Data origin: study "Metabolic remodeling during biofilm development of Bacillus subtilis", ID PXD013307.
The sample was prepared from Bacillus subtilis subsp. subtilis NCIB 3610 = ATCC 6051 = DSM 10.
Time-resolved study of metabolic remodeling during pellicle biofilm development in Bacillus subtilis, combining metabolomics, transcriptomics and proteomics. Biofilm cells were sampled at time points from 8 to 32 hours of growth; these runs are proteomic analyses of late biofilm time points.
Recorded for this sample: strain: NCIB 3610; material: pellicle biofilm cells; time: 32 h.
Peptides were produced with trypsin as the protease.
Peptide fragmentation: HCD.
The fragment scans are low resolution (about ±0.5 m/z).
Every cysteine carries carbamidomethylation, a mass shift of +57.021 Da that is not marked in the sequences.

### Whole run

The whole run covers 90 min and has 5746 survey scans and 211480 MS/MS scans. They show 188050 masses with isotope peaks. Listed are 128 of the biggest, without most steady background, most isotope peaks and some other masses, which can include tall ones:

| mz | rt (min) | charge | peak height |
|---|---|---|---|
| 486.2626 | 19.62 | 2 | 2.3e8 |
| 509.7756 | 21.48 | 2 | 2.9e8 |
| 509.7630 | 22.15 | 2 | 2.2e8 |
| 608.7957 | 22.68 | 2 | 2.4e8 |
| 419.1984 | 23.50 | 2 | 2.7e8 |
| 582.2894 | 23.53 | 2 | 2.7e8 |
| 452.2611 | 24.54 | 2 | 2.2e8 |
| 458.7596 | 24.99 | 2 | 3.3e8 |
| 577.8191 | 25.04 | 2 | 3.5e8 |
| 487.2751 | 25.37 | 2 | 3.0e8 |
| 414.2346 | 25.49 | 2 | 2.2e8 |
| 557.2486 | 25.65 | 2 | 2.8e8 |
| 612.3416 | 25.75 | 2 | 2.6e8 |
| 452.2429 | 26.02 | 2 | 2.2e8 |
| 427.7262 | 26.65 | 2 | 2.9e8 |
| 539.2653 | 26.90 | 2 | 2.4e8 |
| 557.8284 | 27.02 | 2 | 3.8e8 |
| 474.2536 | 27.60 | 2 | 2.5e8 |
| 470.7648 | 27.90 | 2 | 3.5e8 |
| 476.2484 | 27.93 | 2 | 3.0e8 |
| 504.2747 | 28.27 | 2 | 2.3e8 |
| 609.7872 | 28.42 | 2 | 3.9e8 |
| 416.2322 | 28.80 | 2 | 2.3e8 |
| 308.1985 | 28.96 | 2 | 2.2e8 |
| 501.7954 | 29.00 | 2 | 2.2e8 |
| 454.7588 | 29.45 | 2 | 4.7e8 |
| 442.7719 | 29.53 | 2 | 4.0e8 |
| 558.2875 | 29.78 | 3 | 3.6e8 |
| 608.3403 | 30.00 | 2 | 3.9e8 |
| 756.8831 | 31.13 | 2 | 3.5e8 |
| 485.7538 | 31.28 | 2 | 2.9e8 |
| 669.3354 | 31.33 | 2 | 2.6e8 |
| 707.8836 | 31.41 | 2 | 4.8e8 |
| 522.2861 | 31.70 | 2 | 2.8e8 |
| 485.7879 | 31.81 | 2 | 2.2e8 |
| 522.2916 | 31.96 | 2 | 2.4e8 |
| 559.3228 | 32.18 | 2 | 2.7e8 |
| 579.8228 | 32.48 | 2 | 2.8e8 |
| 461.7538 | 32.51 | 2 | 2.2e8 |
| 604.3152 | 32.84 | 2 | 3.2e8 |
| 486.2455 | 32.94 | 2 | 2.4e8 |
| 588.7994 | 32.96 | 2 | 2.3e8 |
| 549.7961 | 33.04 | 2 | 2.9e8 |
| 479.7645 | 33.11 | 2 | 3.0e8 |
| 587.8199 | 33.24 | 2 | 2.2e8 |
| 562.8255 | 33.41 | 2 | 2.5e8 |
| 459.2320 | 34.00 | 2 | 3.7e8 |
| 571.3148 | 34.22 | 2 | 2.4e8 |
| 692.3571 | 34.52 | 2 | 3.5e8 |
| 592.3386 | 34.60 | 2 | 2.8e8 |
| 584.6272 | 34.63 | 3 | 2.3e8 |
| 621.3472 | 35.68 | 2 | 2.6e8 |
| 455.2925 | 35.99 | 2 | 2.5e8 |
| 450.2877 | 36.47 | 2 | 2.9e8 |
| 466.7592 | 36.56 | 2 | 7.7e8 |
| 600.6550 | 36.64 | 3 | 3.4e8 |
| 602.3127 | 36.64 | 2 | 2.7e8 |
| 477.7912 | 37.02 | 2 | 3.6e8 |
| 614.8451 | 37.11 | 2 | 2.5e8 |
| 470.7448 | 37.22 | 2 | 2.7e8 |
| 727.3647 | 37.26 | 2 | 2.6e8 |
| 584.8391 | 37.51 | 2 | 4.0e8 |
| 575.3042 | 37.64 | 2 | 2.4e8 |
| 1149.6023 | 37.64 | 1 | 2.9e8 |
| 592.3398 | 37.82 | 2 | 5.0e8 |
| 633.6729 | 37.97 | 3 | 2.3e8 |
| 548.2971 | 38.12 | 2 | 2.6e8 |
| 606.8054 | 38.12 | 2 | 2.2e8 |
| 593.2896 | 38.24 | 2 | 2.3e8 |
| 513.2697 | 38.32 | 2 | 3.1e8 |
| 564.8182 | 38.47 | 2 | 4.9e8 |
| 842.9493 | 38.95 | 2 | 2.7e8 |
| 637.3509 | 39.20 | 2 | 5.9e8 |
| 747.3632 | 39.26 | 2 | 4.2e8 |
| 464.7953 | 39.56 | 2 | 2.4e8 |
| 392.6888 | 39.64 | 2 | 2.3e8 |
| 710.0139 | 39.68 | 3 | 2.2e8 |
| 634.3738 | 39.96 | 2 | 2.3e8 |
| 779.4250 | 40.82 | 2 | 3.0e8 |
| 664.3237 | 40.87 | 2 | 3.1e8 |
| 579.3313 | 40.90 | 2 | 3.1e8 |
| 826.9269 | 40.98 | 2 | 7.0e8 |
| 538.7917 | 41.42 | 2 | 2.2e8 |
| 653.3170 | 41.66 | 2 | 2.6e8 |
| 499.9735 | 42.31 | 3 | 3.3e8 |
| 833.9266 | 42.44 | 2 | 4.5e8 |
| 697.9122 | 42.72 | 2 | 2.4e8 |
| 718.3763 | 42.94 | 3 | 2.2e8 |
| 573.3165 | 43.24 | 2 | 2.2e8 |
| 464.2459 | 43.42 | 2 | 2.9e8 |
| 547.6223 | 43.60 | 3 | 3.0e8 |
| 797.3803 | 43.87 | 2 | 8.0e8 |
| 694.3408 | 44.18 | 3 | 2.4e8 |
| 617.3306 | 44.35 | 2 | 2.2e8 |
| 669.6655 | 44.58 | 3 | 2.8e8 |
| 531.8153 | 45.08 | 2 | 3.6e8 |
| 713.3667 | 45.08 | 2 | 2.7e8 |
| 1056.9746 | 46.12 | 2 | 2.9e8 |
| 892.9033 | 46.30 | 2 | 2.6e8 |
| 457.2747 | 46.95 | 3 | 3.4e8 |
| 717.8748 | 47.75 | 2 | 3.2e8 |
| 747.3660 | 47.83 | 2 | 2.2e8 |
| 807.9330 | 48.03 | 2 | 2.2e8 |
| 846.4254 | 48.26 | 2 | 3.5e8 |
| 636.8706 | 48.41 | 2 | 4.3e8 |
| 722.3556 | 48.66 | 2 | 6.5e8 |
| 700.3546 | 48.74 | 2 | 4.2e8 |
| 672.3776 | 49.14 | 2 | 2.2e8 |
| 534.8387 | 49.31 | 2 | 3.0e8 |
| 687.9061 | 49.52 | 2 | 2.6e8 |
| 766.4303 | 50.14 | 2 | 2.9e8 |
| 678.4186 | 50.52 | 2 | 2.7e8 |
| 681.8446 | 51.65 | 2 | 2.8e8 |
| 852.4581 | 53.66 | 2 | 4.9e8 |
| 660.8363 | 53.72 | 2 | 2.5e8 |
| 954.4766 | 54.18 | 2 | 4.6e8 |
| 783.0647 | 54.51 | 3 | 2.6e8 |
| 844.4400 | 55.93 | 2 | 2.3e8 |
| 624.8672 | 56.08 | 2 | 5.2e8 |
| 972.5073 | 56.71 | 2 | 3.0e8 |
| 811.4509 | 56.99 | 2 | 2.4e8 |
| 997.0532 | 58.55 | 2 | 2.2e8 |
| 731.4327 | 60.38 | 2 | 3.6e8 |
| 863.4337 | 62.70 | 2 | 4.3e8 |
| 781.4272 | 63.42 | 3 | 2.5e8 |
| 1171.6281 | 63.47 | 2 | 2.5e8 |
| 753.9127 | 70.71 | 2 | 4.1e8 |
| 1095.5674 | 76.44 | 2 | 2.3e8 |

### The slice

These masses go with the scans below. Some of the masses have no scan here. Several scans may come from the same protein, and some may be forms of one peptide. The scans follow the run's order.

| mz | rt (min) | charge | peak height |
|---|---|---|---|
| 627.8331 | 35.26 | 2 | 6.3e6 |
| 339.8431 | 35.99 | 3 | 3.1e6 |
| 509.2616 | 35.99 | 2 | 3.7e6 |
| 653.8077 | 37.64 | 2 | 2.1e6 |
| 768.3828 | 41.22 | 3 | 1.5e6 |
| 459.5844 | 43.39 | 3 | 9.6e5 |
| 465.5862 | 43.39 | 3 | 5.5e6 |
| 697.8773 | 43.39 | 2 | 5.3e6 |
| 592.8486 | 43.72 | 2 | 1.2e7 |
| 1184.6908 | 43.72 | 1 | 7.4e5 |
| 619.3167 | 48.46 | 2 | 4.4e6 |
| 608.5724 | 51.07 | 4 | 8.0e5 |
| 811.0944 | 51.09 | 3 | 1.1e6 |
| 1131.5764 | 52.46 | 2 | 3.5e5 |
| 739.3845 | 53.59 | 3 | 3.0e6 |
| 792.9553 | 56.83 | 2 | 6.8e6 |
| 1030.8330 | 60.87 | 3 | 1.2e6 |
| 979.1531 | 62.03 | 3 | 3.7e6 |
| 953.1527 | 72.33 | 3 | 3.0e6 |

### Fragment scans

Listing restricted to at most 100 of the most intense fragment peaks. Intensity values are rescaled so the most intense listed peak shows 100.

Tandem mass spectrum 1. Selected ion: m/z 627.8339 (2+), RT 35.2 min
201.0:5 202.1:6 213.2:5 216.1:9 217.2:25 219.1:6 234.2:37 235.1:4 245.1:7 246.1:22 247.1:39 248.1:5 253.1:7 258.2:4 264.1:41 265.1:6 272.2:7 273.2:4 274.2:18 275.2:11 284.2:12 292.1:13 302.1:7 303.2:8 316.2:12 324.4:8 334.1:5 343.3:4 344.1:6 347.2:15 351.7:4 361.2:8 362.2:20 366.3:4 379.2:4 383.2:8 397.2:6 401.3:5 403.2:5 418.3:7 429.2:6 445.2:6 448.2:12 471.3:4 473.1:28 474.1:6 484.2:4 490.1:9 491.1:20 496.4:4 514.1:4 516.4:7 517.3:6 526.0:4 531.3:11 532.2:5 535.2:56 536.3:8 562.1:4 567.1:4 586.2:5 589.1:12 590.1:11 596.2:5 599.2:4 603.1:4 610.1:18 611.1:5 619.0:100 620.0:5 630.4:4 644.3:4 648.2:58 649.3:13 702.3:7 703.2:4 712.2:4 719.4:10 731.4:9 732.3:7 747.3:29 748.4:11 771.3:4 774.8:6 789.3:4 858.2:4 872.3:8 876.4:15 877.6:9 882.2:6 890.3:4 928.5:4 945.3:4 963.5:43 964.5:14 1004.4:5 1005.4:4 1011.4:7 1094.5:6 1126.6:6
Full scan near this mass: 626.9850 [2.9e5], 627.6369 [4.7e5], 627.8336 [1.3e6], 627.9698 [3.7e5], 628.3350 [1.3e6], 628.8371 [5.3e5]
Plausible peptides:
  QYSEVISTLSK [almost certain]
Protein: ESX secretion system protein YukC (yukC, P71070)
Ion assignments: [(619.0, "parent-H2O^2"), (648.2, "y6"), (535.2, "y5"), (963.5, "y9"), (264.1, "a2"), (234.2, "y2"), (747.3, "y7"), (217.2, "y2-NH3"), (491.1, "b4-NH3"), (362.2, "b3-NH3"), (274.2, "b2-H2O"), (876.4, "y8"), (347.2, "y3"), (964.5, "y9 13C"), (292.1, "b2"), (649.3, "y6 13C"), (448.2, "y4"), (589.1, "b5-H2O"), (748.4, "y7 13C"), (216.1, "y2-H2O"), (490.1, "b4-H2O"), (536.3, "y5 13C"), (361.2, "b3-H2O"), (702.3, "b6-H2O"), (1126.6, "y10"), (1004.4, "b9-NH3"), (379.2, "b3"), (890.3, "b8-H2O"), (630.4, "y6-H2O"), (1005.4, "b9-NH3 13C"), (789.3, "b7-H2O")]

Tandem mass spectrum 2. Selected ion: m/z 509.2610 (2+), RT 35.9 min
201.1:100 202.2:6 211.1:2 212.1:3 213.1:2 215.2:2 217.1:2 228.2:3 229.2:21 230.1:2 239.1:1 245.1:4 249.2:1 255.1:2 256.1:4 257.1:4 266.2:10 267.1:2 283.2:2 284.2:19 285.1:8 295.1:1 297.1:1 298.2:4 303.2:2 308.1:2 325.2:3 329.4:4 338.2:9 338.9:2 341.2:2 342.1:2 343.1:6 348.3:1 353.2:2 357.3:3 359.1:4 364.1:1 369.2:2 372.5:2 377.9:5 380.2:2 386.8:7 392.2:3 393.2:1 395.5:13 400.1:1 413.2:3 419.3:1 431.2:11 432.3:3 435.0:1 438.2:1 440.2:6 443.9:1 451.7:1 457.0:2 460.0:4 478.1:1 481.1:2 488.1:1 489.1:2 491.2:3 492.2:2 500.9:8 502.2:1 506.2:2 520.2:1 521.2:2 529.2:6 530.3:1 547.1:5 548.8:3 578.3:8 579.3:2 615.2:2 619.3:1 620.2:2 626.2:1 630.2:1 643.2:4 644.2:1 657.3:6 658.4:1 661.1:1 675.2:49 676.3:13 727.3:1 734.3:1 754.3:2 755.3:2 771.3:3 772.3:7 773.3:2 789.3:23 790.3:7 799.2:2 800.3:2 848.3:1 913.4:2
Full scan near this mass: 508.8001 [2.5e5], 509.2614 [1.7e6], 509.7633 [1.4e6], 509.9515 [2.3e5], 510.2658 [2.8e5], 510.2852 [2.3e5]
Plausible peptides:
  DINPFFHK [almost certain]
Protein: ESX secretion system protein YukC (yukC, P71070)
Ion assignments: [(201.1, "a2"), (675.2, "y5"), (789.3, "y6"), (229.2, "b2"), (284.2, "y2"), (676.3, "y5 13C"), (395.5, "y6^2"), (431.2, "y3"), (266.2, "y2-H2O"), (338.2, "y5^2"), (578.3, "y4"), (790.3, "y6 13C"), (440.2, "b4"), (657.3, "y5-H2O"), (343.1, "b3"), (432.3, "y3 13C"), (413.2, "y3-H2O"), (325.2, "b3-H2O"), (211.1, "b2-H2O"), (579.3, "y4 13C"), (658.4, "y5-H2O 13C")]

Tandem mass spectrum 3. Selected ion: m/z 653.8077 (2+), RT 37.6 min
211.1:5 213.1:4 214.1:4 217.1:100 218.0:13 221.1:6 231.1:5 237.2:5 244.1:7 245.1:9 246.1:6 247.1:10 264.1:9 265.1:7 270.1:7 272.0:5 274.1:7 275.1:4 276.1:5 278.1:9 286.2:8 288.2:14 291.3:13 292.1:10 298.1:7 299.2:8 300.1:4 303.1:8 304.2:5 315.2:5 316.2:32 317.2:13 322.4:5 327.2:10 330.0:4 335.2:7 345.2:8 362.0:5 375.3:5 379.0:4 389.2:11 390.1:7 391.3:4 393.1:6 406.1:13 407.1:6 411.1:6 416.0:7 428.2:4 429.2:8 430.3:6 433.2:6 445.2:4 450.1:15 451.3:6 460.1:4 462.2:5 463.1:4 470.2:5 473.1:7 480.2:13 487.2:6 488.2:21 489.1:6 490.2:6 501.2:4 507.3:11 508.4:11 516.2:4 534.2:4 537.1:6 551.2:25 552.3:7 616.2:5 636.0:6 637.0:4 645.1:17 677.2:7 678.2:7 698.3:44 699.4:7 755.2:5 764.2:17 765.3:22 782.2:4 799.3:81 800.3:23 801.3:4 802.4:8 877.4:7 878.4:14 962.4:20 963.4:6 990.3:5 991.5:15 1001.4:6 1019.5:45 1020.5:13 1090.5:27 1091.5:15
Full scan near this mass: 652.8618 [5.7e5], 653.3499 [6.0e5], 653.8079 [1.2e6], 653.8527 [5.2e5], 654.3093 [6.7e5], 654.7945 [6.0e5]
Plausible peptides:
  TDAGYTFTFQR [almost certain]
Protein: ESX secretion system protein YukC (yukC, P71070)
Ion assignments: [(217.1, "b2"), (799.3, "y6"), (1019.5, "y8"), (698.3, "y5"), (1090.5, "y9"), (551.2, "y4"), (800.3, "y6 13C"), (962.4, "y7"), (450.1, "y3"), (1091.5, "y9 13C"), (288.2, "b3"), (480.2, "a5"), (1020.5, "y8 13C"), (508.4, "b5"), (327.2, "b4-H2O"), (303.1, "y2"), (345.2, "b4"), (270.1, "b3-H2O"), (699.4, "y5 13C"), (552.3, "y4 13C"), (963.4, "y7 13C"), (433.2, "y3-NH3"), (451.3, "y3 13C"), (1001.4, "y8-H2O"), (534.2, "y4-NH3")]

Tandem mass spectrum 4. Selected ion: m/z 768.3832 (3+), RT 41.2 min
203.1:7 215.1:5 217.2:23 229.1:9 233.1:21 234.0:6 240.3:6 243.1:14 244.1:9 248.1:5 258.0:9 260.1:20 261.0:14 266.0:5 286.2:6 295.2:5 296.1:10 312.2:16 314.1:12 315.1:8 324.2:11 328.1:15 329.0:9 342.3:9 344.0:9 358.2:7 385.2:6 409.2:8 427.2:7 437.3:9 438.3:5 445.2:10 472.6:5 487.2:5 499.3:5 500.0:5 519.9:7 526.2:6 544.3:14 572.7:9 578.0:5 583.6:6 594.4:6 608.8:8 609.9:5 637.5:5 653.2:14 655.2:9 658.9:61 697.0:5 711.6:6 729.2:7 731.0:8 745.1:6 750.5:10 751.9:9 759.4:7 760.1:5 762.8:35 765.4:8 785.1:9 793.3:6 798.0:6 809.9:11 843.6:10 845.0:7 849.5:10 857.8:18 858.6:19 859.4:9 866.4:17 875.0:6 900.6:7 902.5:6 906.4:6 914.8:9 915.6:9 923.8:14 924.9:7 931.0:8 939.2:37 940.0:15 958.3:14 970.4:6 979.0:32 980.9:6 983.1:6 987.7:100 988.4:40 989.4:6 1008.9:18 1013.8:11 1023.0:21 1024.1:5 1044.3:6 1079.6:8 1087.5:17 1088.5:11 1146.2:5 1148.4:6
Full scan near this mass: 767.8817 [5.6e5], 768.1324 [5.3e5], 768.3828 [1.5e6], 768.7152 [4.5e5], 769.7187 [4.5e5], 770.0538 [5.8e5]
Plausible peptides:
  ESIPPYERDEERVWQELK [highly likely]
Protein: ESX secretion system protein YukC (yukC, P71070)
Ion assignments: [(987.7, "y15^2"), (658.9, "y15^3"), (939.2, "y14^2"), (217.2, "b2"), (260.1, "y2"), (958.3, "b15^2 or y7"), (243.1, "y2-NH3"), (544.3, "b9^2 or y8^2"), (427.2, "b4"), (499.3, "y4-H2O")]

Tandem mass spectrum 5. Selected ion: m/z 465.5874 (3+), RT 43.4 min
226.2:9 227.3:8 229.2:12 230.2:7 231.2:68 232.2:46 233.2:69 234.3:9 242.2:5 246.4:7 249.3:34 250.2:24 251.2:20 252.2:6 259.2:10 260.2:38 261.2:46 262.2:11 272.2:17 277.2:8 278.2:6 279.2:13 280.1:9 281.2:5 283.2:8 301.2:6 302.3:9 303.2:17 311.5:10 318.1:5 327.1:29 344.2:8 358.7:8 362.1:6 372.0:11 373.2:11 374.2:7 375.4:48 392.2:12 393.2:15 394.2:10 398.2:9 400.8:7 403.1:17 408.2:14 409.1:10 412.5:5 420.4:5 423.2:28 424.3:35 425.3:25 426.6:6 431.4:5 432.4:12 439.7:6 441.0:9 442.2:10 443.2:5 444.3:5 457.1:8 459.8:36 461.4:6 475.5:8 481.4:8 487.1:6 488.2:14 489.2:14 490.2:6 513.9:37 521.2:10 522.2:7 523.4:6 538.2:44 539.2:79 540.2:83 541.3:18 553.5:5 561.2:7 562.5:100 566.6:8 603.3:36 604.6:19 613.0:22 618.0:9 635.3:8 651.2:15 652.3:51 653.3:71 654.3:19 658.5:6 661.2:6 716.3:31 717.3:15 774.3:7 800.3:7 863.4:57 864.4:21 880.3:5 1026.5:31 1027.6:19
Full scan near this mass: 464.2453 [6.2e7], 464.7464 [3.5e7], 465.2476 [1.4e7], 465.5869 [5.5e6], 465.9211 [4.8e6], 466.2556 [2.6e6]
Plausible peptides:
  GLTPYFLHYGVK [almost certain]
Protein: ESX secretion system protein YukC (yukC, P71070)
Ion assignments: [(562.5, "y9^2"), (863.4, "y7"), (375.4, "y9^3"), (513.9, "y8^2"), (459.8, "parent-H2O^3"), (603.3, "y5"), (1026.5, "y8"), (716.3, "y6"), (613.0, "y10^2"), (864.4, "y7 13C"), (1027.6, "y8 13C"), (303.2, "y3"), (272.2, "b3"), (717.3, "y6 13C"), (432.4, "y7^2"), (302.3, "y5^2"), (358.7, "y6^2"), (774.3, "b7-H2O")]

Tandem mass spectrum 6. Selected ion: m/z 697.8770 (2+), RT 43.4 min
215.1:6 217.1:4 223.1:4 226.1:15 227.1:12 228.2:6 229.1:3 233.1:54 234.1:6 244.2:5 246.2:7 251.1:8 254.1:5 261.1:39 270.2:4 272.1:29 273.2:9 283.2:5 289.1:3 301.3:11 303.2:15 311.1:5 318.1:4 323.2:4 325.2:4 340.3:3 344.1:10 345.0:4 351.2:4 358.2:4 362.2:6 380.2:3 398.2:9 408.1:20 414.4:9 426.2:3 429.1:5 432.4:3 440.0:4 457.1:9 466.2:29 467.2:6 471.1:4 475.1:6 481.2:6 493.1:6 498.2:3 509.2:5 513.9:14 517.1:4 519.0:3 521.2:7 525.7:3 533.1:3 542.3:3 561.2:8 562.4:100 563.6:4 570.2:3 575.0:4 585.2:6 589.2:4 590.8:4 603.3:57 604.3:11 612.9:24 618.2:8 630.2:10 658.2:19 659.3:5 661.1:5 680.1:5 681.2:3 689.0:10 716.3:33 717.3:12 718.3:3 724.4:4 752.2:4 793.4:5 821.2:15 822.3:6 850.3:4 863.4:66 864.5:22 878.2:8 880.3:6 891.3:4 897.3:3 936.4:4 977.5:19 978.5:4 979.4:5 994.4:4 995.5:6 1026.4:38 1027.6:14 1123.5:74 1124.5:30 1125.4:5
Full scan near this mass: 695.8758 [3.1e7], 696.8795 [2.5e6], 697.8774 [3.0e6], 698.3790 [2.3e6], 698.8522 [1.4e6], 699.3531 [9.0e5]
The same neutral mass as scan 5, in a different charge state and at about the same time. Shared peaks include scan 5's y3, y5, y6, y7, y8, y8^2, y9^2 and y10^2.
Plausible peptides:
  GLTPYFLHYGVK [almost certain]
Protein: ESX secretion system protein YukC (yukC, P71070)
Ion assignments: [(562.4, "y9^2"), (1123.5, "y9"), (863.4, "y7"), (603.3, "y5"), (1026.4, "y8"), (716.3, "y6"), (1124.5, "y9 13C"), (466.2, "y4"), (272.1, "b3"), (612.9, "y10^2"), (864.5, "y7 13C"), (303.2, "y3"), (1027.6, "y8 13C"), (513.9, "y8^2"), (717.3, "y6 13C"), (604.3, "y5 13C"), (689.0, "parent-H2O^2"), (246.2, "y2"), (585.2, "y5-H2O"), (467.2, "y4 13C"), (254.1, "b3-H2O"), (351.2, "b4-H2O")]

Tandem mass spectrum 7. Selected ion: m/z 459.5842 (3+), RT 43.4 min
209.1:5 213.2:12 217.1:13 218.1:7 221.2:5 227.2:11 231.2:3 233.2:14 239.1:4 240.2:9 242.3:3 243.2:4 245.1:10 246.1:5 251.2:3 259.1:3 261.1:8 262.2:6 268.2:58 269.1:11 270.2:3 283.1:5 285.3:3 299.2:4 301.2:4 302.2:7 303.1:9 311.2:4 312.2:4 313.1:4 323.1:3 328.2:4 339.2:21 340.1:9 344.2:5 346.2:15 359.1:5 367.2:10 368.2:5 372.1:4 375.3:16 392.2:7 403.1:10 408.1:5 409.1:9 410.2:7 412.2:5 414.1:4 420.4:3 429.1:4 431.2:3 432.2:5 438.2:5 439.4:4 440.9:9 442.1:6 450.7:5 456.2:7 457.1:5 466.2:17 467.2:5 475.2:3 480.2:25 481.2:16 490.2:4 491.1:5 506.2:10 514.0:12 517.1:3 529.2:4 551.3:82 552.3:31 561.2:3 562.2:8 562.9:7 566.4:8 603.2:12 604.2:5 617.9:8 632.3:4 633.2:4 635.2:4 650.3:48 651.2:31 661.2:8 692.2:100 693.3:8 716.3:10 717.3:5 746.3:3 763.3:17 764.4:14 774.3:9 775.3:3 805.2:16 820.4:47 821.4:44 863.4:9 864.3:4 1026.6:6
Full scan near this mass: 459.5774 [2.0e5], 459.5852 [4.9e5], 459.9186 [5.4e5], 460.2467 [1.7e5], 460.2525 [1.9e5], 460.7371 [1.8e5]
Plausible peptides:
  GLT(-h2o)PYFLHYGVK [about even]
Protein: ESX secretion system protein YukC (yukC, P71070), if the peptide is right
Ion assignments: [(466.2, "y4"), (375.3, "y9^3"), (514.0, "y8^2 or b5"), (603.2, "y5"), (716.3, "y6"), (403.1, "y10^3"), (863.4, "y7"), (303.1, "y3"), (774.3, "b7"), (661.2, "b6"), (562.2, "y9^2"), (566.4, "b10^2"), (1026.6, "y8"), (604.2, "y5 13C"), (717.3, "y6 13C"), (467.2, "y4 13C"), (864.3, "y7 13C"), (775.3, "b7 13C")]

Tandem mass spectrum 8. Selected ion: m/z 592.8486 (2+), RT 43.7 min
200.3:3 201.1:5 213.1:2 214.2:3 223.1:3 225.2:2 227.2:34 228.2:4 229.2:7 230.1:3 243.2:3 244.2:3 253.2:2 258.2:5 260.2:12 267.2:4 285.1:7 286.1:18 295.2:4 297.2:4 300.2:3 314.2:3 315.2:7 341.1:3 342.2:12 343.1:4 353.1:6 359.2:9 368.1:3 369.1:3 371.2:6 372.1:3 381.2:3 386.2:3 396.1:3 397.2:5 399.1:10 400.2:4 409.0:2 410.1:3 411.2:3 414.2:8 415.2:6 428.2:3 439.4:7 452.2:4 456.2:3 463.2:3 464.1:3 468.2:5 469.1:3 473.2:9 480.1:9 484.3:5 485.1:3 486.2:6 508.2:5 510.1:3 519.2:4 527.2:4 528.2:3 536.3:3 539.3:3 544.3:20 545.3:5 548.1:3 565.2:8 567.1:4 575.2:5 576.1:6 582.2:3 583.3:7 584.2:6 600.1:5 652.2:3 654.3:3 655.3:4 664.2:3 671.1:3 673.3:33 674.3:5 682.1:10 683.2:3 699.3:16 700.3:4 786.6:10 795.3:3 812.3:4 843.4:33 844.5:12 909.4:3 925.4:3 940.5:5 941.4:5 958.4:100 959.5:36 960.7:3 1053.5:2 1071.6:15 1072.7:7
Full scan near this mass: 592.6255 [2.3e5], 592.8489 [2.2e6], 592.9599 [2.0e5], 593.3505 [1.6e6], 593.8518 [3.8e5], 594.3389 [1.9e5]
Plausible peptides:
  LLDGLEANVIK [almost certain]
Protein: ESX secretion system protein YukC (yukC, P71070)
Ion assignments: [(958.4, "y9"), (959.5, "y9 13C"), (227.2, "b2"), (673.3, "y6"), (843.4, "y8"), (544.3, "y5"), (1071.6, "y10"), (342.2, "b3"), (260.2, "y2"), (844.5, "y8 13C"), (786.6, "y7"), (399.1, "b4"), (473.2, "y4"), (359.2, "y3"), (480.1, "y9^2"), (1072.7, "y10 13C"), (371.2, "a4"), (941.4, "y9-NH3"), (674.3, "y6 13C"), (545.3, "y5 13C"), (940.5, "y9-H2O"), (655.3, "y6-H2O"), (400.2, "b4 13C"), (314.2, "a3"), (381.2, "b4-H2O"), (925.4, "b9")]

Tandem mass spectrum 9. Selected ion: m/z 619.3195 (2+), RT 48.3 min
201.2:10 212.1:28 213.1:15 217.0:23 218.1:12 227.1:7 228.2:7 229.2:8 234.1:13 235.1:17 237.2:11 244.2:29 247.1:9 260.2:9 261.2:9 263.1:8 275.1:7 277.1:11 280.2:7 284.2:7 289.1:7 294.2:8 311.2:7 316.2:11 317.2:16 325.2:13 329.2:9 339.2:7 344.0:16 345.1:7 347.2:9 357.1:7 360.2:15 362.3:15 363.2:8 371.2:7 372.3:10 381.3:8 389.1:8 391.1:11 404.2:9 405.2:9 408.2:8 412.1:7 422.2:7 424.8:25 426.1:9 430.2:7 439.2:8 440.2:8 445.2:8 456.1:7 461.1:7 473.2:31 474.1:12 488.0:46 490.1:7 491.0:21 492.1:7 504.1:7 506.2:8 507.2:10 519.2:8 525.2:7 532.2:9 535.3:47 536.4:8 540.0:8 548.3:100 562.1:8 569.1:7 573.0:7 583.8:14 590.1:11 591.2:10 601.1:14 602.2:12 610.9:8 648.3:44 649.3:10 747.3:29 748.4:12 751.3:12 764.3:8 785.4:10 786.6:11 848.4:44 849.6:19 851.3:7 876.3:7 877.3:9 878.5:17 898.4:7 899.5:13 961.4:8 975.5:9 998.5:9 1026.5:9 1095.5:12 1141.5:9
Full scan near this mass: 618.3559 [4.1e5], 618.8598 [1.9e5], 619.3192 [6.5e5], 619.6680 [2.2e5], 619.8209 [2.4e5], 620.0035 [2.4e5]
Against scan 1, this peptide measures about 17.03 Da lighter. Shared peaks include scan 1's y2, y3, y5, y6, y7 and y8. Shifted by that mass: that scan's b2 to 275.1, b3 to 362.3.
Plausible peptides:
  (pyro)-QYSEVISTLSK [almost certain]
Protein: ESX secretion system protein YukC (yukC, P71070)
Ion assignments: [(535.3, "y5"), (648.3, "y6"), (473.2, "b4-H2O"), (747.3, "y7"), (491.0, "b4"), (344.0, "b3-H2O"), (362.3, "b3"), (234.1, "y2"), (748.4, "y7 13C"), (590.1, "b5"), (649.3, "y6 13C"), (347.2, "y3"), (329.2, "y3-H2O"), (247.1, "a2"), (536.4, "y5 13C"), (492.1, "b4 13C"), (876.3, "y8"), (275.1, "b2")]

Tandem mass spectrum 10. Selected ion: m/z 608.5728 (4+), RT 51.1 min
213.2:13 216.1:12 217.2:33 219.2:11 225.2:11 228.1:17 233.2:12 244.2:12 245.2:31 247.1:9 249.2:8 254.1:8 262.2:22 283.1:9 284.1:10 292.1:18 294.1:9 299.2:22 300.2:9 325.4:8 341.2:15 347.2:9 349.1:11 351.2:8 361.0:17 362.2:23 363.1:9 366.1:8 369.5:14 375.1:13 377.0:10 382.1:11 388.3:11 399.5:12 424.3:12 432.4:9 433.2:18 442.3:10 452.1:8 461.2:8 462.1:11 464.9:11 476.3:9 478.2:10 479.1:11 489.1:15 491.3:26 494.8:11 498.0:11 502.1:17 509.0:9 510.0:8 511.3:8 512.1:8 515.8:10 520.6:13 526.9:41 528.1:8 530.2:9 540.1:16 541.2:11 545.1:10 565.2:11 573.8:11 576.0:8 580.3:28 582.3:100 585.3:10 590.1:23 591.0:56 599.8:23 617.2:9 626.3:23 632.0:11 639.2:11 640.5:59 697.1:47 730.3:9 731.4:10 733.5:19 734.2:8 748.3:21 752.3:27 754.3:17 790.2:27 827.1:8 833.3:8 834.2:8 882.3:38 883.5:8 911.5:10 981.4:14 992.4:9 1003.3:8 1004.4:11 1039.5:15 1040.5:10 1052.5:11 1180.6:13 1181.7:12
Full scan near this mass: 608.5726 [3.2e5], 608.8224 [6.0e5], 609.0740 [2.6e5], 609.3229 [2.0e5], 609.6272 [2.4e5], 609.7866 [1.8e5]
Plausible peptides:
  SKWQFAYQLVQAVQQHNLSR [almost certain]
Protein: ESX secretion system protein YukC (yukC, P71070)
Ion assignments: [(640.5, "y11^2"), (591.0, "y10^2"), (697.1, "y12^2"), (526.9, "y9^2"), (882.3, "y7"), (245.2, "y4^2 or y2-NH3"), (626.3, "y5 or b10^2"), (262.2, "y2"), (748.3, "b6"), (754.3, "y6"), (1039.5, "b8"), (489.1, "y4"), (981.4, "y8"), (1180.6, "y10"), (375.1, "y3"), (216.1, "b2"), (1181.7, "y10 13C"), (1052.5, "y9"), (911.5, "b7"), (1040.5, "b8 13C"), (530.2, "b4"), (730.3, "b6-H2O"), (883.5, "y7 13C")]

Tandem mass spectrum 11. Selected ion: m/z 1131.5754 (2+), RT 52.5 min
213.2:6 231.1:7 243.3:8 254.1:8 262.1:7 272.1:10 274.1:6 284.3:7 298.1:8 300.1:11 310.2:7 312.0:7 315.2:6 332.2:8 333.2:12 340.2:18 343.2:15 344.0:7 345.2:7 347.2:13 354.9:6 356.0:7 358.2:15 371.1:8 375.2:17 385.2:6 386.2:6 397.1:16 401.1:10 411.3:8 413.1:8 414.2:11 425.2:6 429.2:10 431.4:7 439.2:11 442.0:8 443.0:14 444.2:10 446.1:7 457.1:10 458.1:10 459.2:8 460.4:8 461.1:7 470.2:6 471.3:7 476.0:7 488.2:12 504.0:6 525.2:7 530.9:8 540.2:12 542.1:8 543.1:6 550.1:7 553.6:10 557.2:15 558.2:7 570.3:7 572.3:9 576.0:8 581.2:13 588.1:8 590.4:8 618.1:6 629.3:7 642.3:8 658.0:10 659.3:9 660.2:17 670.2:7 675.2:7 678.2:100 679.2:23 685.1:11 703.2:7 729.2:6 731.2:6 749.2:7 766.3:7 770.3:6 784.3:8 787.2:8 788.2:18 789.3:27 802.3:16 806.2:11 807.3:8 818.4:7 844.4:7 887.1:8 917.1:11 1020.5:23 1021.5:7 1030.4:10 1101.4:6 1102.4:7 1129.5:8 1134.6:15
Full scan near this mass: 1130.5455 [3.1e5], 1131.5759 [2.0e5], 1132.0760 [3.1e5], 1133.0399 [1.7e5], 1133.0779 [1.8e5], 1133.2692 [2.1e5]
Plausible peptides:
  EIDVTDDEVIITIQPPSSYK [almost certain]
Protein: ESX secretion system protein YukC (yukC, P71070)
Ion assignments: [(678.2, "y6"), (789.3, "y7-NH3"), (679.2, "y6 13C"), (1020.5, "y9"), (788.2, "b7"), (660.2, "y6-H2O"), (397.1, "y3"), (358.2, "b3"), (581.2, "y5"), (540.2, "b5-H2O"), (439.2, "b4-H2O"), (806.2, "y7"), (457.1, "b4"), (429.2, "a4"), (1129.5, "b10"), (310.2, "y2"), (1021.5, "y9 13C"), (770.3, "b7-H2O")]

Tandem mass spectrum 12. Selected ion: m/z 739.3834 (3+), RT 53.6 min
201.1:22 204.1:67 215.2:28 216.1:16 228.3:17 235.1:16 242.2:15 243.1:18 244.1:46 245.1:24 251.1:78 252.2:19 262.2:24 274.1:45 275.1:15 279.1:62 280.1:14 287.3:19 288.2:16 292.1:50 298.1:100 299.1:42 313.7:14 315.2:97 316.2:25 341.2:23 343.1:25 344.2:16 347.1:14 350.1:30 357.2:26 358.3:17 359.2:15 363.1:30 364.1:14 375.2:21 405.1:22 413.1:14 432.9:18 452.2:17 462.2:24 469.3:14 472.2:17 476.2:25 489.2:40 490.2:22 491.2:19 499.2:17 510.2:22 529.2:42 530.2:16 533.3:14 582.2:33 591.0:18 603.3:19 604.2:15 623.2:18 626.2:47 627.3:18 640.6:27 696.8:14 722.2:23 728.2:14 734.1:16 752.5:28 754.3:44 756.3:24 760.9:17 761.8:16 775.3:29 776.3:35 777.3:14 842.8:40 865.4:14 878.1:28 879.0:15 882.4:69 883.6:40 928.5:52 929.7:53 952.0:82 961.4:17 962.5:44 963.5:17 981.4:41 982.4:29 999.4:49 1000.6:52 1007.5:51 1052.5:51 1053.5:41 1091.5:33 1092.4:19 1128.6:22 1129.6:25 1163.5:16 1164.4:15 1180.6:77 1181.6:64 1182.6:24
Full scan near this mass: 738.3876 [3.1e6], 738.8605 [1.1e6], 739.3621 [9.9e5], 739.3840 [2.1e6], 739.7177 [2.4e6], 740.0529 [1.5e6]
Relative to scan 10, the neutral mass is about 215.13 Da lighter. Recurring here: scan 10's y3, y4, y6, y7, y8, y9, y10 and y12^2. Shifted by that mass: that scan's b4 to 315.2 (b2 here).
Plausible peptides:
  WQFAYQLVQAVQQHNLSR [almost certain]
Protein: ESX secretion system protein YukC (yukC, P71070)
Ion assignments: [(315.2, "b2"), (1180.6, "y10"), (882.4, "y7"), (1181.6, "y10 13C"), (1052.5, "y9"), (626.2, "y5"), (754.3, "y6"), (1053.5, "y9 13C"), (981.4, "y8"), (842.8, "y14^2"), (489.2, "y4"), (982.4, "y8 13C"), (878.1, "y15^2"), (262.2, "y2"), (462.2, "b3"), (375.2, "y3"), (627.3, "y5 13C"), (760.9, "y13^2"), (472.2, "y4-NH3"), (865.4, "y7-NH3"), (696.8, "y12^2"), (313.7, "y5^2")]

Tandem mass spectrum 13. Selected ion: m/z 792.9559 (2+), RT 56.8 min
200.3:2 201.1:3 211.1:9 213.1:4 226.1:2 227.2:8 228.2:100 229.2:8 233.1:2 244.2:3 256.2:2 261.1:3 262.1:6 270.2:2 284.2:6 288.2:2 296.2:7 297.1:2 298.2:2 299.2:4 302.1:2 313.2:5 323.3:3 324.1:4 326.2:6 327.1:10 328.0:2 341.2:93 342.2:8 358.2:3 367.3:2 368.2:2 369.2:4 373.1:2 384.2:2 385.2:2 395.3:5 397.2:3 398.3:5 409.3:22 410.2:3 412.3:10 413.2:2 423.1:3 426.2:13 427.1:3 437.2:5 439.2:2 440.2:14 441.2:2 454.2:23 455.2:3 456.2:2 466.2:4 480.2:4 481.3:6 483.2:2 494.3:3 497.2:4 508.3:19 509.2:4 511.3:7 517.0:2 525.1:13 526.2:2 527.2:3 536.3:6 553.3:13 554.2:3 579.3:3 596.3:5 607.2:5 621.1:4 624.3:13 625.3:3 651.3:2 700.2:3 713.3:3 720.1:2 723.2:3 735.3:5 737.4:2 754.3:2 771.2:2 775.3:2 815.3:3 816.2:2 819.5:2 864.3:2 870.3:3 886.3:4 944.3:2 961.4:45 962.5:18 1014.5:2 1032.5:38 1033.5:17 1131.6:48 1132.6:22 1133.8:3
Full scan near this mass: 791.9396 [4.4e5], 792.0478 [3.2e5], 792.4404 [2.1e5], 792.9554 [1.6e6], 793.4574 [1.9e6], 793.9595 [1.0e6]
Plausible peptides:
  LNLIVAPENIVFDK [almost certain]
Protein: ESX secretion system protein YukC (yukC, P71070)
Ion assignments: [(228.2, "b2"), (341.2, "b3"), (1131.6, "y10"), (961.4, "y8"), (1032.5, "y9"), (454.2, "b4"), (409.3, "y3"), (1132.6, "y10 13C"), (508.3, "y4"), (962.5, "y8 13C"), (1033.5, "y9 13C"), (426.2, "a4"), (624.3, "b6"), (553.3, "b5"), (211.1, "b2-NH3"), (262.1, "y2"), (536.3, "b5-NH3"), (313.2, "a3"), (735.3, "y6"), (596.3, "a6"), (437.2, "b4-NH3"), (509.2, "y4 13C"), (324.1, "b3-NH3"), (410.2, "y3 13C"), (244.2, "y2-H2O"), (455.2, "b4 13C"), (554.2, "b5 13C"), (625.3, "b6 13C"), (1014.5, "y9-H2O")]

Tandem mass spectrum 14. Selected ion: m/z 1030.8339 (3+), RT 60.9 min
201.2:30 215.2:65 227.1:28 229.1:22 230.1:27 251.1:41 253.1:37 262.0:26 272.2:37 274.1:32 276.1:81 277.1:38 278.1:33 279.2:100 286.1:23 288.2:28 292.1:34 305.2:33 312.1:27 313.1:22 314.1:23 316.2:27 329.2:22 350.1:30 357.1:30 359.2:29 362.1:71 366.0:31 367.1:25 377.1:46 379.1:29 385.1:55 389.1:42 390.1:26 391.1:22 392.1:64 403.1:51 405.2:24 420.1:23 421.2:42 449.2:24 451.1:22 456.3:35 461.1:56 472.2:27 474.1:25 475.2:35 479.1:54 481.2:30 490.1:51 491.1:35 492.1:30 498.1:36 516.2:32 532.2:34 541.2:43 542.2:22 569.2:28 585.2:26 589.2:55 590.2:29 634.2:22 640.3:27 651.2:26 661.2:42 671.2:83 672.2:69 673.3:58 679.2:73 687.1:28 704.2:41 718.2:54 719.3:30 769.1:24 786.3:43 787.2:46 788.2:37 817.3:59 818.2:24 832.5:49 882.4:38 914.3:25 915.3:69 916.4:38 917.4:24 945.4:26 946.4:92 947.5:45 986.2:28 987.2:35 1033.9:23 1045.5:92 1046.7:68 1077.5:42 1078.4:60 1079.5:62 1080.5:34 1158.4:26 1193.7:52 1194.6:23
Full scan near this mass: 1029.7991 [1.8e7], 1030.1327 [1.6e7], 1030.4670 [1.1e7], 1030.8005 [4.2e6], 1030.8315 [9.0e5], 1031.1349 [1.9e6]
Plausible peptides:
  YDAESLPESVQYQLATSYVEVENLGSAK [highly likely]
Protein: ESX secretion system protein YukC (yukC, P71070)
Ion assignments: [(946.4, "y9"), (1045.5, "y10"), (679.2, "b6"), (362.1, "y4"), (1046.7, "y10 13C"), (817.3, "y8"), (589.2, "y6"), (718.2, "y7"), (479.1, "b4"), (947.5, "y9 13C"), (475.2, "y5"), (305.2, "y3"), (719.3, "y7 13C"), (350.1, "b3"), (1158.4, "y21^2"), (651.2, "a6"), (818.2, "y8 13C"), (451.1, "a4")]

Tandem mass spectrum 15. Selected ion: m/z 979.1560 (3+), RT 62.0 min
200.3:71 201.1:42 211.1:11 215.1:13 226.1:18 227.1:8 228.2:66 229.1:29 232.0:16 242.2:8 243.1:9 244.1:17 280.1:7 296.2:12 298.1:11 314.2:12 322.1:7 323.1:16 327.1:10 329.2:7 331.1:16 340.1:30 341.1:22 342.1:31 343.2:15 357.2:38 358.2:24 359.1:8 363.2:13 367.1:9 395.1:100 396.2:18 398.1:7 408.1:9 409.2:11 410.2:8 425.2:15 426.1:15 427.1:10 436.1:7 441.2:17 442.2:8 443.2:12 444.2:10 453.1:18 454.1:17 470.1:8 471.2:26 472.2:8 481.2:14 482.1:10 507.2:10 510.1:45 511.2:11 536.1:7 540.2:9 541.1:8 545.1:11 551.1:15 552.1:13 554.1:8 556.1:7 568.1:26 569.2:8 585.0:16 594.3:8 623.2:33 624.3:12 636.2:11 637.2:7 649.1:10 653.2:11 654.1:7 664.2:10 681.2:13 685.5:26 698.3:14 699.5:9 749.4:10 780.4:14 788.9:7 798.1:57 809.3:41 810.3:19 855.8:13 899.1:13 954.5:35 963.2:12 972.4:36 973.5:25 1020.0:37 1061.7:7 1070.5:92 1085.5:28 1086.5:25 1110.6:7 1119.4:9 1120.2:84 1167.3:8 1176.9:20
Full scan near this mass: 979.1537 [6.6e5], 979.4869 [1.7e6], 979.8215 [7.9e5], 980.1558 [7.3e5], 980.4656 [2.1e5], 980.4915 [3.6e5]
Plausible peptides:
  NIENNLVTLQSDPQHFLYWIDYGR [almost certain]
Protein: ESX secretion system protein YukC (yukC, P71070)
Ion assignments: [(395.1, "y3"), (1070.5, "y17^2"), (228.2, "b2"), (798.1, "y12^2"), (510.1, "y4"), (809.3, "y6"), (357.2, "b3"), (1020.0, "y16^2"), (972.4, "y7"), (623.2, "y5"), (340.1, "b3-NH3"), (1085.5, "y8"), (471.2, "b4"), (973.5, "y7 13C"), (810.3, "y6 13C"), (396.2, "y3 13C"), (453.1, "b4-H2O"), (232.0, "y2"), (698.3, "b6"), (899.1, "y14^2"), (681.2, "b6-NH3"), (624.3, "y5 13C"), (511.2, "y4 13C"), (749.4, "y11^2"), (1119.4, "y18^2"), (472.2, "b4 13C"), (329.2, "a3"), (1110.6, "y18-H2O^2"), (788.9, "y12-H2O^2")]

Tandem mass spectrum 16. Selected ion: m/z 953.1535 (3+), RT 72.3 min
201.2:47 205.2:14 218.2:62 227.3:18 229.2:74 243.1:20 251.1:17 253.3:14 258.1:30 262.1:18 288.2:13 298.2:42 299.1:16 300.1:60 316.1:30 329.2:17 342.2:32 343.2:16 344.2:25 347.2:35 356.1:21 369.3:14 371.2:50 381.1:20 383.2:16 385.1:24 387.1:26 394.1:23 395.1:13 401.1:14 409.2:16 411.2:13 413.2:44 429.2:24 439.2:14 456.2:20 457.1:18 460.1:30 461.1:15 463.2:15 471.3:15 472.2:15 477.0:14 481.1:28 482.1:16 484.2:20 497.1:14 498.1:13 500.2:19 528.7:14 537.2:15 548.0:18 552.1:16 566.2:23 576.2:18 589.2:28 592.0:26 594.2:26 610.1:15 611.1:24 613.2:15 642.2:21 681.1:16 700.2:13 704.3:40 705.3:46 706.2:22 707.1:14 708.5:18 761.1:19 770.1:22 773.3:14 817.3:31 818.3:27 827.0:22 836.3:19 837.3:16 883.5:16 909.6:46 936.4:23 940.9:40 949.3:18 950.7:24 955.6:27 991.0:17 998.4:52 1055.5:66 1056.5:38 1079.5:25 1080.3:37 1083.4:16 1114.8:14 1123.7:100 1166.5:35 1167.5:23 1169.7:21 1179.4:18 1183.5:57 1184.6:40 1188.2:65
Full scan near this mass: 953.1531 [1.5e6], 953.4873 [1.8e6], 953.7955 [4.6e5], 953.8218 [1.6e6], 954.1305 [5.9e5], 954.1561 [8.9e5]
Plausible peptides:
  AILDAESYDDLLELIQTHIDELEAK [almost certain]
Protein: ESX secretion system protein YukC (yukC, P71070)
Ion assignments: [(1055.5, "y9"), (218.2, "y2"), (1183.5, "y10"), (998.4, "y17^2"), (705.3, "y12^2"), (413.2, "b4"), (298.2, "b3"), (940.9, "y16^2"), (704.3, "y6"), (1184.6, "y10 13C"), (1056.5, "y9 13C"), (347.2, "y3"), (1166.5, "y10-NH3"), (817.3, "y7"), (460.1, "y4"), (589.2, "y5"), (1079.5, "y18^2"), (1167.5, "y10-NH3 13C"), (770.1, "y13^2"), (456.2, "a5"), (484.2, "b5"), (329.2, "y3-H2O"), (613.2, "b6"), (700.2, "b7")]

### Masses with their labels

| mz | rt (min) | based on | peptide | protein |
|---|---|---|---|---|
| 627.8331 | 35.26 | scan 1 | QYSEVISTLSK | yukC |
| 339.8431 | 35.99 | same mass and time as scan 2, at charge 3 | DINPFFHK | yukC |
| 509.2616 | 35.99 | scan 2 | DINPFFHK | yukC |
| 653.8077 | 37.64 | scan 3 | TDAGYTFTFQR | yukC |
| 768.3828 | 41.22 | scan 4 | ESIPPYERDEERVWQELK | yukC |
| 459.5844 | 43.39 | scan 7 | GLT(-h2o)PYFLHYGVK (only a guess) | yukC, if the peptide is right |
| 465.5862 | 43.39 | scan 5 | GLTPYFLHYGVK | yukC |
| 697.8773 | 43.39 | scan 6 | GLTPYFLHYGVK | yukC |
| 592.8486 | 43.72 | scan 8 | LLDGLEANVIK | yukC |
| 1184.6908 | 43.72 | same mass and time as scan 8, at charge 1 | LLDGLEANVIK | yukC |
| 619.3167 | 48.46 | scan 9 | (pyro)-QYSEVISTLSK | yukC |
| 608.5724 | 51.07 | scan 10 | SKWQFAYQLVQAVQQHNLSR | yukC |
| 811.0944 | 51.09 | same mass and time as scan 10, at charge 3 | SKWQFAYQLVQAVQQHNLSR | yukC |
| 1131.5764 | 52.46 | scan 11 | EIDVTDDEVIITIQPPSSYK | yukC |
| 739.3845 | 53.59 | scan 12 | WQFAYQLVQAVQQHNLSR | yukC |
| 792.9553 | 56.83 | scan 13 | LNLIVAPENIVFDK | yukC |
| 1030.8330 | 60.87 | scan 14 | YDAESLPESVQYQLATSYVEVENLGSAK | yukC |
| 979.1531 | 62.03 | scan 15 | NIENNLVTLQSDPQHFLYWIDYGR | yukC |
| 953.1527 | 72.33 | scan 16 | AILDAESYDDLLELIQTHIDELEAK | yukC |

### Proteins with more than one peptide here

- Scans 1, 2, 3, 4, 5, 6, 8, 9, 10, 11, 12, 13, 14, 15 and 16: 13 peptides of ESX secretion system protein YukC (yukC, P71070). These scans cover residues 20-30, 35-73, 85-148, 179-203, 261-299 and 302-325 of its 451 residues. Scan 7 may belong here too.